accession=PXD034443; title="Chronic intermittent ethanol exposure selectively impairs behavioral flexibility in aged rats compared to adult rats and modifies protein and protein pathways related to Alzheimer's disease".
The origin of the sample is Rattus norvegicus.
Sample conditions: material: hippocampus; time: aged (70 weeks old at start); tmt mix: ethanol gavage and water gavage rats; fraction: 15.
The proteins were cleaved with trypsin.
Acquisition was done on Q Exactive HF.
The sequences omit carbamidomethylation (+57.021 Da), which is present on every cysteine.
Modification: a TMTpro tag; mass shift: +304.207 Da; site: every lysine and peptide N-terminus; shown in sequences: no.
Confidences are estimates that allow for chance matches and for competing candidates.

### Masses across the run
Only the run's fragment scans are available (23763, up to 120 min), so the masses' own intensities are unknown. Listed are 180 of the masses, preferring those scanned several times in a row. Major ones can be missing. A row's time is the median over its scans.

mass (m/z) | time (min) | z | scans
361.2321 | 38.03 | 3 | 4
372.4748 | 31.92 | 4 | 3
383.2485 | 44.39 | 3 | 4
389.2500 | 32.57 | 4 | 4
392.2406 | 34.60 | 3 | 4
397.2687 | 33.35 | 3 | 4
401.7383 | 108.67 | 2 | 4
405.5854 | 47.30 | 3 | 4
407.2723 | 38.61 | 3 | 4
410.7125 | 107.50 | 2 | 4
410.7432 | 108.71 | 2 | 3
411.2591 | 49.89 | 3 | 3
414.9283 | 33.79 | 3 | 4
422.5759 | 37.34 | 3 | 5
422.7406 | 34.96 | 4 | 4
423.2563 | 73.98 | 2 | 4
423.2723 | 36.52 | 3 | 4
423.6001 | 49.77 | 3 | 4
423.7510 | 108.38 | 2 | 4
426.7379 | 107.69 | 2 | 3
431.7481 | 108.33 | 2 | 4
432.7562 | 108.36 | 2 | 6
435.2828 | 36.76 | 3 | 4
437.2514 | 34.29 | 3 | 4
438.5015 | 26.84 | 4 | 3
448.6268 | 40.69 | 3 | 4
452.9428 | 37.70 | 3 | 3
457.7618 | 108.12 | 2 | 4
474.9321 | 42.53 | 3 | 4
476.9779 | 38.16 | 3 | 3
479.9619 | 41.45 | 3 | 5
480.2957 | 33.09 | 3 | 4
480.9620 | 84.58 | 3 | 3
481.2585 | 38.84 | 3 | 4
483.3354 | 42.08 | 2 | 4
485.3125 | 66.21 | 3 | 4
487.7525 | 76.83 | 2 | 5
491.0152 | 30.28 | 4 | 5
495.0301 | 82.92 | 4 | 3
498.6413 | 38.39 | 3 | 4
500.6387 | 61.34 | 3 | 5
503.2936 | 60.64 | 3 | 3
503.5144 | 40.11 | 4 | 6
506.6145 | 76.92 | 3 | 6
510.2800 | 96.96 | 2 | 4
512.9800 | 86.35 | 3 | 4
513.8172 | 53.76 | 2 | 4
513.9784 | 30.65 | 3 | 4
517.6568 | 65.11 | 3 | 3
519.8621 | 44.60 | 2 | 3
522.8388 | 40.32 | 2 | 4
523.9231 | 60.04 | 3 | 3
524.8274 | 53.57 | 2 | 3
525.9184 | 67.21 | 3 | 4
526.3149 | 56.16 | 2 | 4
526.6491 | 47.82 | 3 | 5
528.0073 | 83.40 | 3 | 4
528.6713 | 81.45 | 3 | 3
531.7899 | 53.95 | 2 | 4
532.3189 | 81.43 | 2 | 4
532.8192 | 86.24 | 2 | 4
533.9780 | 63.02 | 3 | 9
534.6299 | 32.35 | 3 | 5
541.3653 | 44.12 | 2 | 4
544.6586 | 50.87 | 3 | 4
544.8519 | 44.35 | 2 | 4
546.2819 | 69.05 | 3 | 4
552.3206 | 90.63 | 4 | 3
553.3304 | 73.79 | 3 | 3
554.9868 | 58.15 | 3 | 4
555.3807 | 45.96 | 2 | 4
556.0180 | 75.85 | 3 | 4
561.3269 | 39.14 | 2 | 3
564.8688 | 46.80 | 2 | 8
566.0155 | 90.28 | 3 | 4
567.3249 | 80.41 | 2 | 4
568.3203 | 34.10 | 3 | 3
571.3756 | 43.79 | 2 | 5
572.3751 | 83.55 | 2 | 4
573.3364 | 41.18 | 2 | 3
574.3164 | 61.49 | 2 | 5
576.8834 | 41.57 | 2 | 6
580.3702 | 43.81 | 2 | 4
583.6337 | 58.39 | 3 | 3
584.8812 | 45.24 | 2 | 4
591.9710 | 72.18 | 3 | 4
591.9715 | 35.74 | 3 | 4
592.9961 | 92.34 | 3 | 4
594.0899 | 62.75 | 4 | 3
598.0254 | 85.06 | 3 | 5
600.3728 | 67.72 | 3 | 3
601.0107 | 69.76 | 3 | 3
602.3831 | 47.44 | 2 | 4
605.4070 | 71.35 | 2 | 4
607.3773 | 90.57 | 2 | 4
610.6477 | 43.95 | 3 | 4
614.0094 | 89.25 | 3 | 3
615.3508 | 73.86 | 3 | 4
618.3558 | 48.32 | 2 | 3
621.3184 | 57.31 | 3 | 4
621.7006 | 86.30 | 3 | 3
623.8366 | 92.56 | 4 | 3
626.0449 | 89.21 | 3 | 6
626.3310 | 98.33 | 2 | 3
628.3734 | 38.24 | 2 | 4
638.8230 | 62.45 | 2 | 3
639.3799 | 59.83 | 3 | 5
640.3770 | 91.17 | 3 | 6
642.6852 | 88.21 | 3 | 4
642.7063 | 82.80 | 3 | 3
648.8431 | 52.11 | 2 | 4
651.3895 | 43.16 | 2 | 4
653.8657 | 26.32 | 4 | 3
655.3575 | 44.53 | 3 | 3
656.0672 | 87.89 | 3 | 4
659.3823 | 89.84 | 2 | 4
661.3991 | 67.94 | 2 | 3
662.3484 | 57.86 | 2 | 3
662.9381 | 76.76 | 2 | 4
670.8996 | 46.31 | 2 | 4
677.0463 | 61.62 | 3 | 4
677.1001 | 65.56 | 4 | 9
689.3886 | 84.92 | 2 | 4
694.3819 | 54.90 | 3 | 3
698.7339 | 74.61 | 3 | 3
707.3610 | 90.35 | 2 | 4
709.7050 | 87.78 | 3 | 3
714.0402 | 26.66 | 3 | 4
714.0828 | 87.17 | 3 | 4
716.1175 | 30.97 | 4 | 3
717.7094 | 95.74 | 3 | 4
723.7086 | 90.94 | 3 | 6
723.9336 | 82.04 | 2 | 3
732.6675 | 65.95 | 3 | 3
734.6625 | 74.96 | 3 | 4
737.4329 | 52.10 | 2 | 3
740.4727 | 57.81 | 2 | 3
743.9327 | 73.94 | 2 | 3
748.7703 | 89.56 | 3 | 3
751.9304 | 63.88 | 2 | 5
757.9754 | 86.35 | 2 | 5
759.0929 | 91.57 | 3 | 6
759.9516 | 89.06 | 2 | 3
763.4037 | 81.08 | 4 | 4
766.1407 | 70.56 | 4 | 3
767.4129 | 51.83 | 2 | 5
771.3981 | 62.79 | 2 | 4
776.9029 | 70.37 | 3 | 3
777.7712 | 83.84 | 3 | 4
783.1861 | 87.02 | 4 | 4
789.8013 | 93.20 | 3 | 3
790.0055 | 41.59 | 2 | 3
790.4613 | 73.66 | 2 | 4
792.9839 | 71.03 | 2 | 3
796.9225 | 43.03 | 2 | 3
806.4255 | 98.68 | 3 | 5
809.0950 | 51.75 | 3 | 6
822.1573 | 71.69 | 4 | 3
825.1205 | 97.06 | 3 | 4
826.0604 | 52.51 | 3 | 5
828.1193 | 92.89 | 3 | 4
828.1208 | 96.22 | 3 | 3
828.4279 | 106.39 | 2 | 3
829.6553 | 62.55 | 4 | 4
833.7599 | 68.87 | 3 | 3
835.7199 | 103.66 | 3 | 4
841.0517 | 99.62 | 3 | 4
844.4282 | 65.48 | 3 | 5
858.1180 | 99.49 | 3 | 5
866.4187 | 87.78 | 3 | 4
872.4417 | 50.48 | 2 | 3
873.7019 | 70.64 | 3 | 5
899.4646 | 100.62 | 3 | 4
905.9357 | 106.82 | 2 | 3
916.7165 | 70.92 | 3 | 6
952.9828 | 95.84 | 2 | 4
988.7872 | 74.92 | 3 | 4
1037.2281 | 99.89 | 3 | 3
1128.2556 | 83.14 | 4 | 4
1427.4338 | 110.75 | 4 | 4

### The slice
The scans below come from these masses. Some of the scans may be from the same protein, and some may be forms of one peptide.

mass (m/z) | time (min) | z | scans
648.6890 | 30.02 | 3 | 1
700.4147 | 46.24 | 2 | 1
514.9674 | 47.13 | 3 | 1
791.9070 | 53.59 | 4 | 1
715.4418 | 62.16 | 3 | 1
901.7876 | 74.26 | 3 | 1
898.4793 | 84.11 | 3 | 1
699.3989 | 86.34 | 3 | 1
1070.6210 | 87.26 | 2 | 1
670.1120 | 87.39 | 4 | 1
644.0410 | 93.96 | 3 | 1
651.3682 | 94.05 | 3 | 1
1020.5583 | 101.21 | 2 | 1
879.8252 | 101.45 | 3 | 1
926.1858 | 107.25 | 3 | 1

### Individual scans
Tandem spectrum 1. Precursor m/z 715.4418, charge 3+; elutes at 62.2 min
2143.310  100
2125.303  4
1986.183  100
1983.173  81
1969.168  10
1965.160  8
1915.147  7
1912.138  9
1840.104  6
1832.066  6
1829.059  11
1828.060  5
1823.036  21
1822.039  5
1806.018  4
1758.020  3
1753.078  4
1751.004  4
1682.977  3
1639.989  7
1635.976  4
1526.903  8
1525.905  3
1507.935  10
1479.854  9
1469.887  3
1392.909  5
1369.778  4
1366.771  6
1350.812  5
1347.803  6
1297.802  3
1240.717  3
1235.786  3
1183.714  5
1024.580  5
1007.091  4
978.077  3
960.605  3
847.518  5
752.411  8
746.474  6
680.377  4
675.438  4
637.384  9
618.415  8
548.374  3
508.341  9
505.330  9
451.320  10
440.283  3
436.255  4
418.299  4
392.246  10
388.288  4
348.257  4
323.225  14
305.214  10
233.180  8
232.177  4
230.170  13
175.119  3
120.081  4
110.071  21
Matches:
  SILGATLKDEGK: 99%
From: WD repeat-containing protein 1 (Wdr1, Q5RKI0)
Annotation:
* 451.320 = y1
* 508.341 = y2
* 637.384 = y3
* 752.411 = y4
* 1297.802 = y6
* 1469.887 = y8
* 1526.903 = y9
* 1639.989 = y10
* 1753.078 = y11
* 392.246 = b1
* 505.330 = b2
* 618.415 = b3
* 675.438 = b4
* 746.474 = b5
* 847.518 = b6
* 960.605 = b7
* 1392.909 = b8
* 1507.935 = b9
* 305.214 = intact tag

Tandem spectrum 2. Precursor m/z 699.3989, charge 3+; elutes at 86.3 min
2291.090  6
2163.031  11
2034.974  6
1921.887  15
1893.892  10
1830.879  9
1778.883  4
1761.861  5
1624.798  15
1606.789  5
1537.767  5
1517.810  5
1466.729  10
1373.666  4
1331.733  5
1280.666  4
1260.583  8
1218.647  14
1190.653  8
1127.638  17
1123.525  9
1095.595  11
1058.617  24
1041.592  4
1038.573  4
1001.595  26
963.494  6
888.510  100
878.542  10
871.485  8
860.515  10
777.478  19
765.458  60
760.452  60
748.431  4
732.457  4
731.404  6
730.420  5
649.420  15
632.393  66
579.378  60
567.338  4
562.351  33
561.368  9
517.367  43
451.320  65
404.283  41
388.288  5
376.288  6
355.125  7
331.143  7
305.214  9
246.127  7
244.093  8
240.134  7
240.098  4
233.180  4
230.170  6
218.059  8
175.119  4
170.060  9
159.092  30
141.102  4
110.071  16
Matches:
  VLDQQLGCLWQK: 99%
From: WD repeat-containing protein 1 (Wdr1, Q5RKI0)
Annotation:
* 451.320 = y1
* 579.378 = y2
* 765.458 = y3
* 878.542 = y4
* 1038.573 = y5
* 1095.595 = y6
* 404.283 = b1
* 517.367 = b2
* 632.393 = b3
* 760.452 = b4
* 888.510 = b5
* 1001.595 = b6
* 1058.617 = b7
* 1218.647 = b8
* 1331.733 = b9
* 1517.810 = b10
* 561.368 = y2-H2O
* 562.351 = y2-NH3
* 748.431 = y3-NH3
* 871.485 = b5-NH3
* 1041.592 = b7-NH3
* 376.288 = a1
* 732.457 = a4
* 860.515 = a5
* 1190.653 = a8
* 218.059 = int. GC
* 244.093 = int. DQ
* 331.143 = int. LGC
* 159.092 = imm(W)
* 305.214 = intact tag

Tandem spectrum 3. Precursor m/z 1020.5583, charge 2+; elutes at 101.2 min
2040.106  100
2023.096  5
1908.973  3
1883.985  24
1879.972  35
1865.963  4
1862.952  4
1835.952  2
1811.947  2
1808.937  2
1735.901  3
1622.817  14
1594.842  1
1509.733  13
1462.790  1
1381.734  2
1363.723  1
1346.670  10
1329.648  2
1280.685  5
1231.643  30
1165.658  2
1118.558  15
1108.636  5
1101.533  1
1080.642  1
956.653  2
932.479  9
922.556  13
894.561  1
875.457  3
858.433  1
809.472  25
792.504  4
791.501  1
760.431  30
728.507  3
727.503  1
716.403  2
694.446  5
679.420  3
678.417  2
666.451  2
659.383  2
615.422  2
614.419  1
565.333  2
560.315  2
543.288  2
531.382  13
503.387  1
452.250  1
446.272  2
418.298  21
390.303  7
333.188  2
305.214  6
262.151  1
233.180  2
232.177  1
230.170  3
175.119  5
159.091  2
Matches:
  LLYDIWGDTVNIASR: 99%
From: Adenylate cyclase type 9 (Adcy9, M0R5U4)
Annotation:
* 175.119 = y1
* 262.151 = y2
* 333.188 = y3
* 446.272 = y4
* 560.315 = y5
* 659.383 = y6
* 760.431 = y7
* 875.457 = y8
* 932.479 = y9
* 1118.558 = y10
* 1231.643 = y11
* 1346.670 = y12
* 1509.733 = y13
* 1622.817 = y14
* 418.298 = b1
* 531.382 = b2
* 694.446 = b3
* 809.472 = b4
* 922.556 = b5
* 1108.636 = b6
* 1165.658 = b7
* 1280.685 = b8
* 1381.734 = b9
* 1594.842 = b11
* 543.288 = y5-NH3
* 858.433 = y8-NH3
* 1101.533 = y10-NH3
* 1329.648 = y12-NH3
* 1363.723 = b9-H2O
* 1462.790 = b10-H2O
* 390.303 = a1
* 503.387 = a2
* 666.451 = a3
* 894.561 = a5
* 1080.642 = a6
* 2040.106 = precursor
* 159.091 = imm(W)
* 305.214 = intact tag

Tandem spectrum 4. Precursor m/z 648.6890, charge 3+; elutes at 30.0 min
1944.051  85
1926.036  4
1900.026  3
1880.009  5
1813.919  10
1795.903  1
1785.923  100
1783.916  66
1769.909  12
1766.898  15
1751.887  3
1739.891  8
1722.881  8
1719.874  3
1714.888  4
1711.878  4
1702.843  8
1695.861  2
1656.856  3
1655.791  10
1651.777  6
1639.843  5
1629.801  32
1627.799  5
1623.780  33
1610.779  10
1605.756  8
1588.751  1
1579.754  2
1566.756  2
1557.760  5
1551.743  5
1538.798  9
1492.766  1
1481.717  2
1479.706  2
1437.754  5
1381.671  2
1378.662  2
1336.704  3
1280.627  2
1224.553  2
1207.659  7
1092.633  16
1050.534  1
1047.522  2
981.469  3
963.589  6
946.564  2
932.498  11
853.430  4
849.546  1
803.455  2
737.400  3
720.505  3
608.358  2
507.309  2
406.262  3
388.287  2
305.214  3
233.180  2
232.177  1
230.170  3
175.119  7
Matches:
  TTTEDENEKLR: 99%
From: MTCL family member 3 (Mtcl3, A0ABK0L8H3)
Annotation:
* 175.119 = y1
* 720.505 = y3
* 849.546 = y4
* 963.589 = y5
* 1092.633 = y6
* 1207.659 = y7
* 1336.704 = y8
* 1437.754 = y9
* 1538.798 = y10
* 406.262 = b1
* 507.309 = b2
* 608.358 = b3
* 737.400 = b4
* 981.469 = b6
* 1224.553 = b8
* 1656.856 = b9
* 946.564 = y5-NH3
* 1639.843 = b9-NH3
* 1944.051 = precursor
* 305.214 = intact tag

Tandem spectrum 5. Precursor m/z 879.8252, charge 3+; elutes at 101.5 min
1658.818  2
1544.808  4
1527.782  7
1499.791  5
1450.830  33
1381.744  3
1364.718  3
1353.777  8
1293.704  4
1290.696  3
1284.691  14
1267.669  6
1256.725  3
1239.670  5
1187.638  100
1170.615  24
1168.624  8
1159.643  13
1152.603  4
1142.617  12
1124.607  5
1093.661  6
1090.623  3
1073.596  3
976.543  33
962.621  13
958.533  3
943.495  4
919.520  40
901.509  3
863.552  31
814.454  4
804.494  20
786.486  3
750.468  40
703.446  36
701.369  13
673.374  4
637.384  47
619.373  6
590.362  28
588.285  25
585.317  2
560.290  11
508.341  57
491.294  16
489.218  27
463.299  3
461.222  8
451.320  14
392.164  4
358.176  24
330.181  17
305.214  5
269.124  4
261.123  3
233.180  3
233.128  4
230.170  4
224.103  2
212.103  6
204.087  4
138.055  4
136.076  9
Matches:
  WVLTDGPNPPYMVLLEGK: 99%
From: Nicastrin (Ncstn, Q8CGU6)
Annotation:
* 451.320 = y1
* 508.341 = y2
* 637.384 = y3
* 750.468 = y4
* 863.552 = y5
* 962.621 = y6
* 1093.661 = y7
* 1256.725 = y8
* 1353.777 = y9
* 1450.830 = y10
* 491.294 = b1
* 590.362 = b2
* 703.446 = b3
* 804.494 = b4
* 919.520 = b5
* 976.543 = b6
* 1073.596 = b7
* 1187.638 = b8
* 1284.691 = b9
* 1381.744 = b10
* 1544.808 = b11
* 619.373 = y3-H2O
* 786.486 = b4-H2O
* 901.509 = b5-H2O
* 958.533 = b6-H2O
* 1170.615 = b8-NH3
* 1267.669 = b9-NH3
* 1364.718 = b10-NH3
* 1527.782 = b11-NH3
* 1658.818 = b12-NH3
* 463.299 = a1
* 1159.643 = a8
* 212.103 = int. PN
* 233.128 = int. PY-CO
* 261.123 = int. PY
* 269.124 = int. GPN
* 358.176 = int. PPY
* 392.164 = int. PYM
* 489.218 = int. PPYM
* 588.285 = int. PPYMV
* 701.369 = int. PPYMVL
* 136.076 = imm(Y)
* 305.214 = intact tag

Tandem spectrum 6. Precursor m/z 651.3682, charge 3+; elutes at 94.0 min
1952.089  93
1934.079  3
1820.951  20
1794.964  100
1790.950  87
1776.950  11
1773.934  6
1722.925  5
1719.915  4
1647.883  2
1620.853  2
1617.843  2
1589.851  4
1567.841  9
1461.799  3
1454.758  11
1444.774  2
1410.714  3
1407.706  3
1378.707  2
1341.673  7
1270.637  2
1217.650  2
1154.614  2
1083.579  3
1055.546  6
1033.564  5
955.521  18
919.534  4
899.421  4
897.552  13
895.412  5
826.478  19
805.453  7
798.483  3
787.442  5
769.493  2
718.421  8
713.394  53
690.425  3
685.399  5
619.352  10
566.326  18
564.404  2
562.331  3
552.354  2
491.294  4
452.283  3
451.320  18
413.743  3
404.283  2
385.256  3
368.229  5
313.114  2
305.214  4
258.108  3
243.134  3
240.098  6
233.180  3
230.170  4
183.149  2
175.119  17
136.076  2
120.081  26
Matches:
  WAGVSLDQSALLPLR with a sodium ion in place of a proton (+21.982 Da); the site is not settled: 90%
From: Adenylate cyclase type 9 (Adcy9, M0R5U4)
Annotation:
* 175.119 = y1
* 385.256 = y3
* 769.493 = y7
* 897.552 = y8
* 1461.799 = y14
* 491.294 = b1
* 562.331 = b2
* 619.352 = b3
* 718.421 = b4
* 805.453 = b5
* 1055.546 = b7
* 1270.637 = b9
* 1341.673 = b10
* 1454.758 = b11
* 1567.841 = b12
* 368.229 = y3-NH3
* 1217.650 = y11-NH3
* 1444.774 = y14-NH3
* 787.442 = b5-H2O
* 690.425 = a4
* 1952.089 = precursor
* 305.214 = intact tag

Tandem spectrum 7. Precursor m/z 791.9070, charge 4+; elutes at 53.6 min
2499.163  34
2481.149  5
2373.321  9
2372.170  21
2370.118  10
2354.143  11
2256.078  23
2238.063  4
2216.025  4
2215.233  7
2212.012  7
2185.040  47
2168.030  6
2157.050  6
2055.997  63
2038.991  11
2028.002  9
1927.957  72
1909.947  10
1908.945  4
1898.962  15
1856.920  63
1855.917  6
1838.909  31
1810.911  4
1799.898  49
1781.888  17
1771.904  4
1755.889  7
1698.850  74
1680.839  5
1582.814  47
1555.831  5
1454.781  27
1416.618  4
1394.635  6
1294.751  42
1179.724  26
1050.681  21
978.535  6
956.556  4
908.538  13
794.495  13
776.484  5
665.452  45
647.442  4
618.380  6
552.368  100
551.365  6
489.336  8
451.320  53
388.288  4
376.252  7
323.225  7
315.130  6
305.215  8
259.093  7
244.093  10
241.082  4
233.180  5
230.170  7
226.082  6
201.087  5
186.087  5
Matches:
  AIEKEDCEDTGAEEANELTK: 99%
From: Adenylate cyclase type 9 (Adcy9, M0R5U4)
Annotation:
* 451.320 = y1
* 552.368 = y2
* 665.452 = y3
* 794.495 = y4
* 908.538 = y5
* 376.252 = b1
* 489.336 = b2
* 618.380 = b3
* 1050.681 = b4
* 1179.724 = b5
* 1294.751 = b6
* 1454.781 = b7
* 1698.850 = b9
* 1799.898 = b10
* 1856.920 = b11
* 1927.957 = b12
* 647.442 = y3-H2O
* 776.484 = y4-H2O
* 1680.839 = b9-H2O
* 1781.888 = b10-H2O
* 1838.909 = b11-H2O
* 1909.947 = b12-H2O
* 2038.991 = b13-H2O
* 2168.030 = b14-H2O
* 1771.904 = a10
* 1582.814 = precursor^2+
* 186.087 = int. AN
* 201.087 = int. AE
* 226.082 = int. NE-H2O
* 241.082 = int. EE-H2O
* 244.093 = int. NE
* 259.093 = int. EE
* 315.130 = int. EAN
* 305.215 = intact tag

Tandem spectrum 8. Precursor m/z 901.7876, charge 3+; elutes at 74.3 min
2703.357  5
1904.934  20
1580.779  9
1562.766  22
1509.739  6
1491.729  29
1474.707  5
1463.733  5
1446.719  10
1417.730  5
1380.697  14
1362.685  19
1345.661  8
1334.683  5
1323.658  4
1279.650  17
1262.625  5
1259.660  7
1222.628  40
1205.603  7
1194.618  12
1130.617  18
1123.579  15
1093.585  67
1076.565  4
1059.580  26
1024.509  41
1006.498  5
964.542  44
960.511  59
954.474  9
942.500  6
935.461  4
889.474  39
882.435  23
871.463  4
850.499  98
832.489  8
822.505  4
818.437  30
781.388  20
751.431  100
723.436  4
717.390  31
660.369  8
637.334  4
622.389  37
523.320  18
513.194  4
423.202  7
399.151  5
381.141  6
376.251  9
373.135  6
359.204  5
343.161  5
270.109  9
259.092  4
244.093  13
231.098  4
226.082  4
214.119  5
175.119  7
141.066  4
Matches:
  AFVEVNEEGTEAVAATGSTITM(+15.99)R: 99%
From: Serpin B6 (Serpinb6a, A0ABK0LM84)
Annotation:
* 175.119 = y1
* 423.202 = y3
* 637.334 = y5
* 781.388 = y7
* 882.435 = y8
* 1024.509 = y10
* 1123.579 = y11
* 1194.618 = y12
* 1323.658 = y13
* 376.251 = b1
* 523.320 = b2
* 622.389 = b3
* 751.431 = b4
* 850.499 = b5
* 964.542 = b6
* 1093.585 = b7
* 1222.628 = b8
* 1279.650 = b9
* 1380.697 = b10
* 1509.739 = b11
* 1580.779 = b12
* 359.204 = y3-CH4SO
* 660.369 = y6-CH4SO
* 717.390 = y7-CH4SO
* 818.437 = y8-CH4SO
* 889.474 = y9-CH4SO
* 935.461 = y9-H2O
* 960.511 = y10-CH4SO
* 1006.498 = y10-H2O
* 1059.580 = y11-CH4SO
* 1130.617 = y12-CH4SO
* 1259.660 = y13-CH4SO
* 1417.730 = y15-CH4SO
* 832.489 = b5-H2O
* 1076.565 = b7-NH3
* 1205.603 = b8-NH3
* 1262.625 = b9-NH3
* 1362.685 = b10-H2O
* 1491.729 = b11-H2O
* 1562.766 = b12-H2O
* 723.436 = a4
* 822.505 = a5
* 2703.357 = precursor
* 214.119 = int. VN
* 226.082 = int. NE-H2O
* 231.098 = int. TE
* 244.093 = int. NE
* 259.092 = int. EE
* 343.161 = int. EVN
* 373.135 = int. NEE

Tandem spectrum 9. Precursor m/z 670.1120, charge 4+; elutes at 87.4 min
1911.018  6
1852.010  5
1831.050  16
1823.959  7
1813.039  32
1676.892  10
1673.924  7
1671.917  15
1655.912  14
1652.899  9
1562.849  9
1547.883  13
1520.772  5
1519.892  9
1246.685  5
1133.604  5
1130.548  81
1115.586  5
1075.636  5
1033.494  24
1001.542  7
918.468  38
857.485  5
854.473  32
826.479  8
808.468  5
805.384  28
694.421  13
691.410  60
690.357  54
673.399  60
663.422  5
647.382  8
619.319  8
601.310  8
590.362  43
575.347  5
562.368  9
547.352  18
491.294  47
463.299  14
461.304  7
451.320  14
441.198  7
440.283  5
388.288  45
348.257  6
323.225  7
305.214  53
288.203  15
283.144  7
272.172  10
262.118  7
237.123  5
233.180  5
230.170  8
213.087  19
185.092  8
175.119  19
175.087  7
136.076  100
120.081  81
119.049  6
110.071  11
Matches:
  WVTYFNKPDIDAW(+15.99)ELR: 75%
From: Cytochrome c oxidase subunit 5A, mitochondrial (Cox5a, P11240), if the peptide is right
Annotation:
* 175.119 = y1
* 288.203 = y2
* 619.319 = y4
* 690.357 = y5
* 805.384 = y6
* 918.468 = y7
* 1033.494 = y8
* 1130.548 = y9
* 1562.849 = y10
* 1676.892 = y11
* 1823.959 = y12
* 491.294 = b1
* 590.362 = b2
* 691.410 = b3
* 854.473 = b4
* 1001.542 = b5
* 1115.586 = b6
* 1547.883 = b7
* 601.310 = y4-H2O
* 673.399 = b3-H2O
* 463.299 = a1
* 562.368 = a2
* 826.479 = a4
* 1519.892 = a7
* 185.092 = int. PD-CO
* 213.087 = int. PD
* 262.118 = int. FN
* 441.198 = int. PDID
* 547.352 = int. NK
* 694.421 = int. FNK
* 857.485 = int. YFNK
* 120.081 = imm(F)
* 136.076 = imm(Y)
* 305.214 = intact tag

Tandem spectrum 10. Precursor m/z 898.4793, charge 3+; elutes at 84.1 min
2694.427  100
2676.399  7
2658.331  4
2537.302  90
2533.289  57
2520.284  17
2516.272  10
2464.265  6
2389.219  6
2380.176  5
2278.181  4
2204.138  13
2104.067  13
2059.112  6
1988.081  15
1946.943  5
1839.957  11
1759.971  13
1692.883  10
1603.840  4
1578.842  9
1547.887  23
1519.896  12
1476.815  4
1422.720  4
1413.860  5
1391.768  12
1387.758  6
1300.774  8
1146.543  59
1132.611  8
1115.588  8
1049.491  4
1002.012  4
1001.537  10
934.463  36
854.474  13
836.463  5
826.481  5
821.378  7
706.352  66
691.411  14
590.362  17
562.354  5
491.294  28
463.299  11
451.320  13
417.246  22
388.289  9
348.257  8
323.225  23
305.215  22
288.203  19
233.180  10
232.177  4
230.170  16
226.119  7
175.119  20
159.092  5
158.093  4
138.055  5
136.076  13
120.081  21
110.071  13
Matches:
  WVTYFNKPDIDAW(+31.99)ELR: 90%
From: Cytochrome c oxidase subunit 5A, mitochondrial (Cox5a, P11240)
Annotation:
* 175.119 = y1
* 288.203 = y2
* 417.246 = y3
* 706.352 = y5
* 821.378 = y6
* 934.463 = y7
* 1049.491 = y8
* 1146.543 = y9
* 1578.842 = y10
* 1692.883 = y11
* 1839.957 = y12
* 1002.012 = y13^2+
* 2104.067 = y14
* 491.294 = b1
* 590.362 = b2
* 691.411 = b3
* 854.474 = b4
* 1001.537 = b5
* 1115.588 = b6
* 1547.887 = b7
* 1759.971 = b9
* 1988.081 = b11
* 2059.112 = b12
* 158.093 = y1-NH3
* 836.463 = b4-H2O
* 2389.219 = b14-NH3
* 463.299 = a1
* 826.481 = a4
* 1519.896 = a7
* 120.081 = imm(F)
* 136.076 = imm(Y)
* 159.092 = imm(W)
* 305.215 = intact tag

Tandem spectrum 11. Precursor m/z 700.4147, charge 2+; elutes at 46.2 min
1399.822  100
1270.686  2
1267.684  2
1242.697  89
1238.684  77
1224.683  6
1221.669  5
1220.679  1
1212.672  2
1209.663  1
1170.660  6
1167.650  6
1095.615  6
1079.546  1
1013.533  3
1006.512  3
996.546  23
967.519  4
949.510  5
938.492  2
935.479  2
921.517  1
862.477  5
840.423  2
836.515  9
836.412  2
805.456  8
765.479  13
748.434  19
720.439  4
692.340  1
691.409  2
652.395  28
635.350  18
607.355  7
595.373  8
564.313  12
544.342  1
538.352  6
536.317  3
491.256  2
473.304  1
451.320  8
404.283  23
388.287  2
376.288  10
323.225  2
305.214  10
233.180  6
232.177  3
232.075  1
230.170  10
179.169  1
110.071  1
Matches:
  VCALGGSK: 99%
From: WD repeat-containing protein 1 (Wdr1, Q5RKI0)
Annotation:
* 451.320 = y1
* 538.352 = y2
* 595.373 = y3
* 652.395 = y4
* 765.479 = y5
* 836.515 = y6
* 996.546 = y7
* 404.283 = b1
* 564.313 = b2
* 635.350 = b3
* 748.434 = b4
* 805.456 = b5
* 862.477 = b6
* 949.510 = b7
* 376.288 = a1
* 536.317 = a2
* 607.355 = a3
* 720.439 = a4
* 921.517 = a7
* 691.409 = precursor-H2O^2+
* 1399.822 = precursor
* 305.214 = intact tag

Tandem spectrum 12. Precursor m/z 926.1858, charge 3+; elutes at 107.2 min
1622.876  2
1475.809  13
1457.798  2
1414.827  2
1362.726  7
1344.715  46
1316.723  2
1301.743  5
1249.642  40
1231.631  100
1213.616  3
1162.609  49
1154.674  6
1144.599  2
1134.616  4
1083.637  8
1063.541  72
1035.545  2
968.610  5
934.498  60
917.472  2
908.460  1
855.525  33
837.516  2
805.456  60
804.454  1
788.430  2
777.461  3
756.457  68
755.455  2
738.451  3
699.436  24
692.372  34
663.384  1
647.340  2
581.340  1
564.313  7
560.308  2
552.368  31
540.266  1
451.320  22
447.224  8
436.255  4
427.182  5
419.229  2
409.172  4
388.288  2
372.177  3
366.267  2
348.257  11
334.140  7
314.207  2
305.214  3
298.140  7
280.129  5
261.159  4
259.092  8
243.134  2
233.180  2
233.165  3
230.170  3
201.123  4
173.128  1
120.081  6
Matches:
  MQQIEEVSILFADIVGFTK: 99%
From: Adenylate cyclase type 9 (Adcy9, M0R5U4)
Annotation:
* 451.320 = y1
* 552.368 = y2
* 699.436 = y3
* 756.457 = y4
* 855.525 = y5
* 968.610 = y6
* 1083.637 = y7
* 1154.674 = y8
* 1301.743 = y9
* 1414.827 = y10
* 436.255 = b1
* 564.313 = b2
* 692.372 = b3
* 805.456 = b4
* 934.498 = b5
* 1063.541 = b6
* 1162.609 = b7
* 1249.642 = b8
* 1362.726 = b9
* 1475.809 = b10
* 1622.876 = b11
* 738.451 = y4-H2O
* 837.516 = y5-H2O
* 755.455 = y11-H2O^2+
* 788.430 = b4-NH3
* 917.472 = b5-NH3
* 1144.599 = b7-H2O
* 1231.631 = b8-H2O
* 1344.715 = b9-H2O
* 1457.798 = b10-H2O
* 777.461 = a4
* 1035.545 = a6
* 1134.616 = a7
* 173.128 = int. SI-CO
* 201.123 = int. SI
* 233.165 = int. LF-CO
* 243.134 = int. IE
* 259.092 = int. EE
* 261.159 = int. LF
* 314.207 = int. SIL
* 334.140 = int. FAD
* 372.177 = int. IEE
* 447.224 = int. LFAD
* 120.081 = imm(F)
* 305.214 = intact tag

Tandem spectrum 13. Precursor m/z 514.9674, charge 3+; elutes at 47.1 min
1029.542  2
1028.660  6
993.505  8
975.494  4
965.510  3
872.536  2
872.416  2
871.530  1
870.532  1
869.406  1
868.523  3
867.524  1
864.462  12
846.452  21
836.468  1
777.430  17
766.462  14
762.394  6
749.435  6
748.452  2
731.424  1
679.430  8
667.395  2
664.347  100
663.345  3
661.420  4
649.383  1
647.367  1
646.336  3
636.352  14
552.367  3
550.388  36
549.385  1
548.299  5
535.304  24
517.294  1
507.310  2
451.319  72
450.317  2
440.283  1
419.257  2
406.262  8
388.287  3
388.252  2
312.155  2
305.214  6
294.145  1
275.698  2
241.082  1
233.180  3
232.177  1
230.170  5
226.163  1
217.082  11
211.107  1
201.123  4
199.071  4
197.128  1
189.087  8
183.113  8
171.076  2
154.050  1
Matches:
  TEEISEVK: 99%
From: Amyloid-beta precursor protein (App, P08592)
Annotation:
* 451.319 = y1
* 226.163 = y1^2+
* 550.388 = y2
* 275.698 = y2^2+
* 679.430 = y3
* 766.462 = y4
* 406.262 = b1
* 535.304 = b2
* 664.347 = b3
* 777.430 = b4
* 864.462 = b5
* 993.505 = b6
* 661.420 = y3-H2O
* 748.452 = y4-H2O
* 749.435 = y4-NH3
* 517.294 = b2-H2O
* 646.336 = b3-H2O
* 846.452 = b5-H2O
* 975.494 = b6-H2O
* 507.310 = a2
* 636.352 = a3
* 836.468 = a5
* 965.510 = a6
* 183.113 = int. IS-H2O
* 189.087 = int. SE-CO
* 199.071 = int. SE-H2O
* 201.123 = int. IS
* 217.082 = int. SE
* 305.214 = intact tag

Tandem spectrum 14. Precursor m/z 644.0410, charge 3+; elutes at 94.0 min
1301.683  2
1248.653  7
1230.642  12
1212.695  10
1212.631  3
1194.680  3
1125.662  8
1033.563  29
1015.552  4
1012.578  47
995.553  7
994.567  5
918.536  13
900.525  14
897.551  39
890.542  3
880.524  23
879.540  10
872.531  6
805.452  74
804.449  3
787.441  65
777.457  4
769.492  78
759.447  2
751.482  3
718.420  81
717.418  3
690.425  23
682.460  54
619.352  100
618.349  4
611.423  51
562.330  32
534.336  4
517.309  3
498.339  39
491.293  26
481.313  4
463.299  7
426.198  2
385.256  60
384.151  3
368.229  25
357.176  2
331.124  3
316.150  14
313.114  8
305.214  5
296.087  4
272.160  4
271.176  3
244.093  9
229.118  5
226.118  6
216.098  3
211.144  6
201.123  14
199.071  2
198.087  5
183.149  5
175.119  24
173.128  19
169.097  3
Relative to scan 6, this peptide measures about 21.98 Da lighter. The peaks in common include that scan's b2, b3, b4, b5, y1, y3, y7 and y8. Moved by the same mass: that scan's b7 to 1033.563, b9 to 1248.653.
Matches:
  WAGVSLDQSALLPLR: 99%
From: Adenylate cyclase type 9 (Adcy9, M0R5U4)
Annotation:
* 175.119 = y1
* 385.256 = y3
* 498.339 = y4
* 611.423 = y5
* 682.460 = y6
* 769.492 = y7
* 897.551 = y8
* 1012.578 = y9
* 1125.662 = y10
* 1212.695 = y11
* 491.293 = b1
* 562.330 = b2
* 619.352 = b3
* 718.420 = b4
* 805.452 = b5
* 918.536 = b6
* 1033.563 = b7
* 1248.653 = b9
* 271.176 = y2-NH3
* 368.229 = y3-NH3
* 481.313 = y4-NH3
* 751.482 = y7-H2O
* 879.540 = y8-H2O
* 880.524 = y8-NH3
* 994.567 = y9-H2O
* 995.553 = y9-NH3
* 1194.680 = y11-H2O
* 787.441 = b5-H2O
* 900.525 = b6-H2O
* 1015.552 = b7-H2O
* 1230.642 = b9-H2O
* 1301.683 = b10-H2O
* 463.299 = a1
* 534.336 = a2
* 690.425 = a4
* 777.457 = a5
* 890.542 = a6
* 173.128 = int. SL-CO
* 183.149 = int. LP-CO
* 198.087 = int. QS-H2O
* 201.123 = int. SL
* 211.144 = int. LP
* 216.098 = int. QS
* 229.118 = int. LD
* 244.093 = int. DQ
* 272.160 = int. SAL
* 313.114 = int. DQS-H2O
* 316.150 = int. SLD
* 331.124 = int. DQS
* 357.176 = int. LDQ
* 305.214 = intact tag

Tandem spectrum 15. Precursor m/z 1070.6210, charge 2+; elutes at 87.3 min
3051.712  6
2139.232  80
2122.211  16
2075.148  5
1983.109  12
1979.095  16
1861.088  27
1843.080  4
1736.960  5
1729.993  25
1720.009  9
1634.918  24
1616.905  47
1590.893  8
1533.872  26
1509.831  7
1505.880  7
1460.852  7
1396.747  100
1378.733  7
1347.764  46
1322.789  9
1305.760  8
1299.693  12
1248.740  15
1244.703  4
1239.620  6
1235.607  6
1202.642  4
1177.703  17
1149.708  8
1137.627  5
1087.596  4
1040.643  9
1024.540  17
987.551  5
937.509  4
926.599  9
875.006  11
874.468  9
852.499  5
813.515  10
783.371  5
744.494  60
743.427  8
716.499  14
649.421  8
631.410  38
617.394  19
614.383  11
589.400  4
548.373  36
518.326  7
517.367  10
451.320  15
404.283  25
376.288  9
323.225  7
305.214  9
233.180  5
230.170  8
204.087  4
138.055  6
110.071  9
Matches:
  VLNLPPNTIMEYK: 99%
From: Eukaryotic translation initiation factor 4E type 2 (Eif4e2, A0A0U1RRU1)
Annotation:
* 451.320 = y1
* 614.383 = y2
* 743.427 = y3
* 874.468 = y4
* 987.551 = y5
* 1202.642 = y7
* 1299.693 = y8
* 1396.747 = y9
* 1509.831 = y10
* 1736.960 = y12
* 404.283 = b1
* 517.367 = b2
* 631.410 = b3
* 744.494 = b4
* 1378.733 = y9-H2O
* 376.288 = a1
* 716.499 = a4
* 305.214 = intact tag

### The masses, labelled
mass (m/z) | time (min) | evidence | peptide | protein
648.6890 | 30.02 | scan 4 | TTTEDENEKLR | Mtcl3
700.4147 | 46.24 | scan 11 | VCALGGSK | Wdr1
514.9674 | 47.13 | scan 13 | TEEISEVK | App
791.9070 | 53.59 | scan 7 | AIEKEDCEDTGAEEANELTK | Adcy9
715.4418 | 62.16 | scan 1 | SILGATLKDEGK | Wdr1
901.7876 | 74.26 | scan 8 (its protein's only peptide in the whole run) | AFVEVNEEGTEAVAATGSTITM(+15.99)R | Serpinb6a (rests on one peptide)
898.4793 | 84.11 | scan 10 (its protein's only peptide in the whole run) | WVTYFNKPDIDAW(+31.99)ELR | Cox5a (rests on one peptide)
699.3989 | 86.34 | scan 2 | VLDQQLGCLWQK | Wdr1
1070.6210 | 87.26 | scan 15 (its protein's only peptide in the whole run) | VLNLPPNTIMEYK | Eif4e2 (rests on one peptide)
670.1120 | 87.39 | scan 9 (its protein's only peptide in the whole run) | WVTYFNKPDIDAW(+15.99)ELR (uncertain) | Cox5a, if the peptide is right (rests on one peptide)
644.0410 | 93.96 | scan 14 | WAGVSLDQSALLPLR | Adcy9
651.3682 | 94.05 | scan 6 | WAGVSLDQSALLPLR plus a sodium ion in place of a proton (+21.982 Da), site not determined | Adcy9
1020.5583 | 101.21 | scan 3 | LLYDIWGDTVNIASR | Adcy9
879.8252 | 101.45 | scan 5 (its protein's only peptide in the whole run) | WVLTDGPNPPYMVLLEGK | Ncstn (rests on one peptide)
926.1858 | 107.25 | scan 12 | MQQIEEVSILFADIVGFTK | Adcy9

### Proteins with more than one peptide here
- Scans 1, 2 and 11: 3 peptides of WD repeat-containing protein 1 (Wdr1, Q5RKI0). These scans cover residues 224-231, 278-289 and 473-484 of its 606 residues.
- Scans 3, 6, 7, 12 and 14: 4 peptides of Adenylate cyclase type 9 (Adcy9, M0R5U4). These scans cover residues 387-405, 721-735, 1202-1216 and 1347-1366 of its 1373 residues.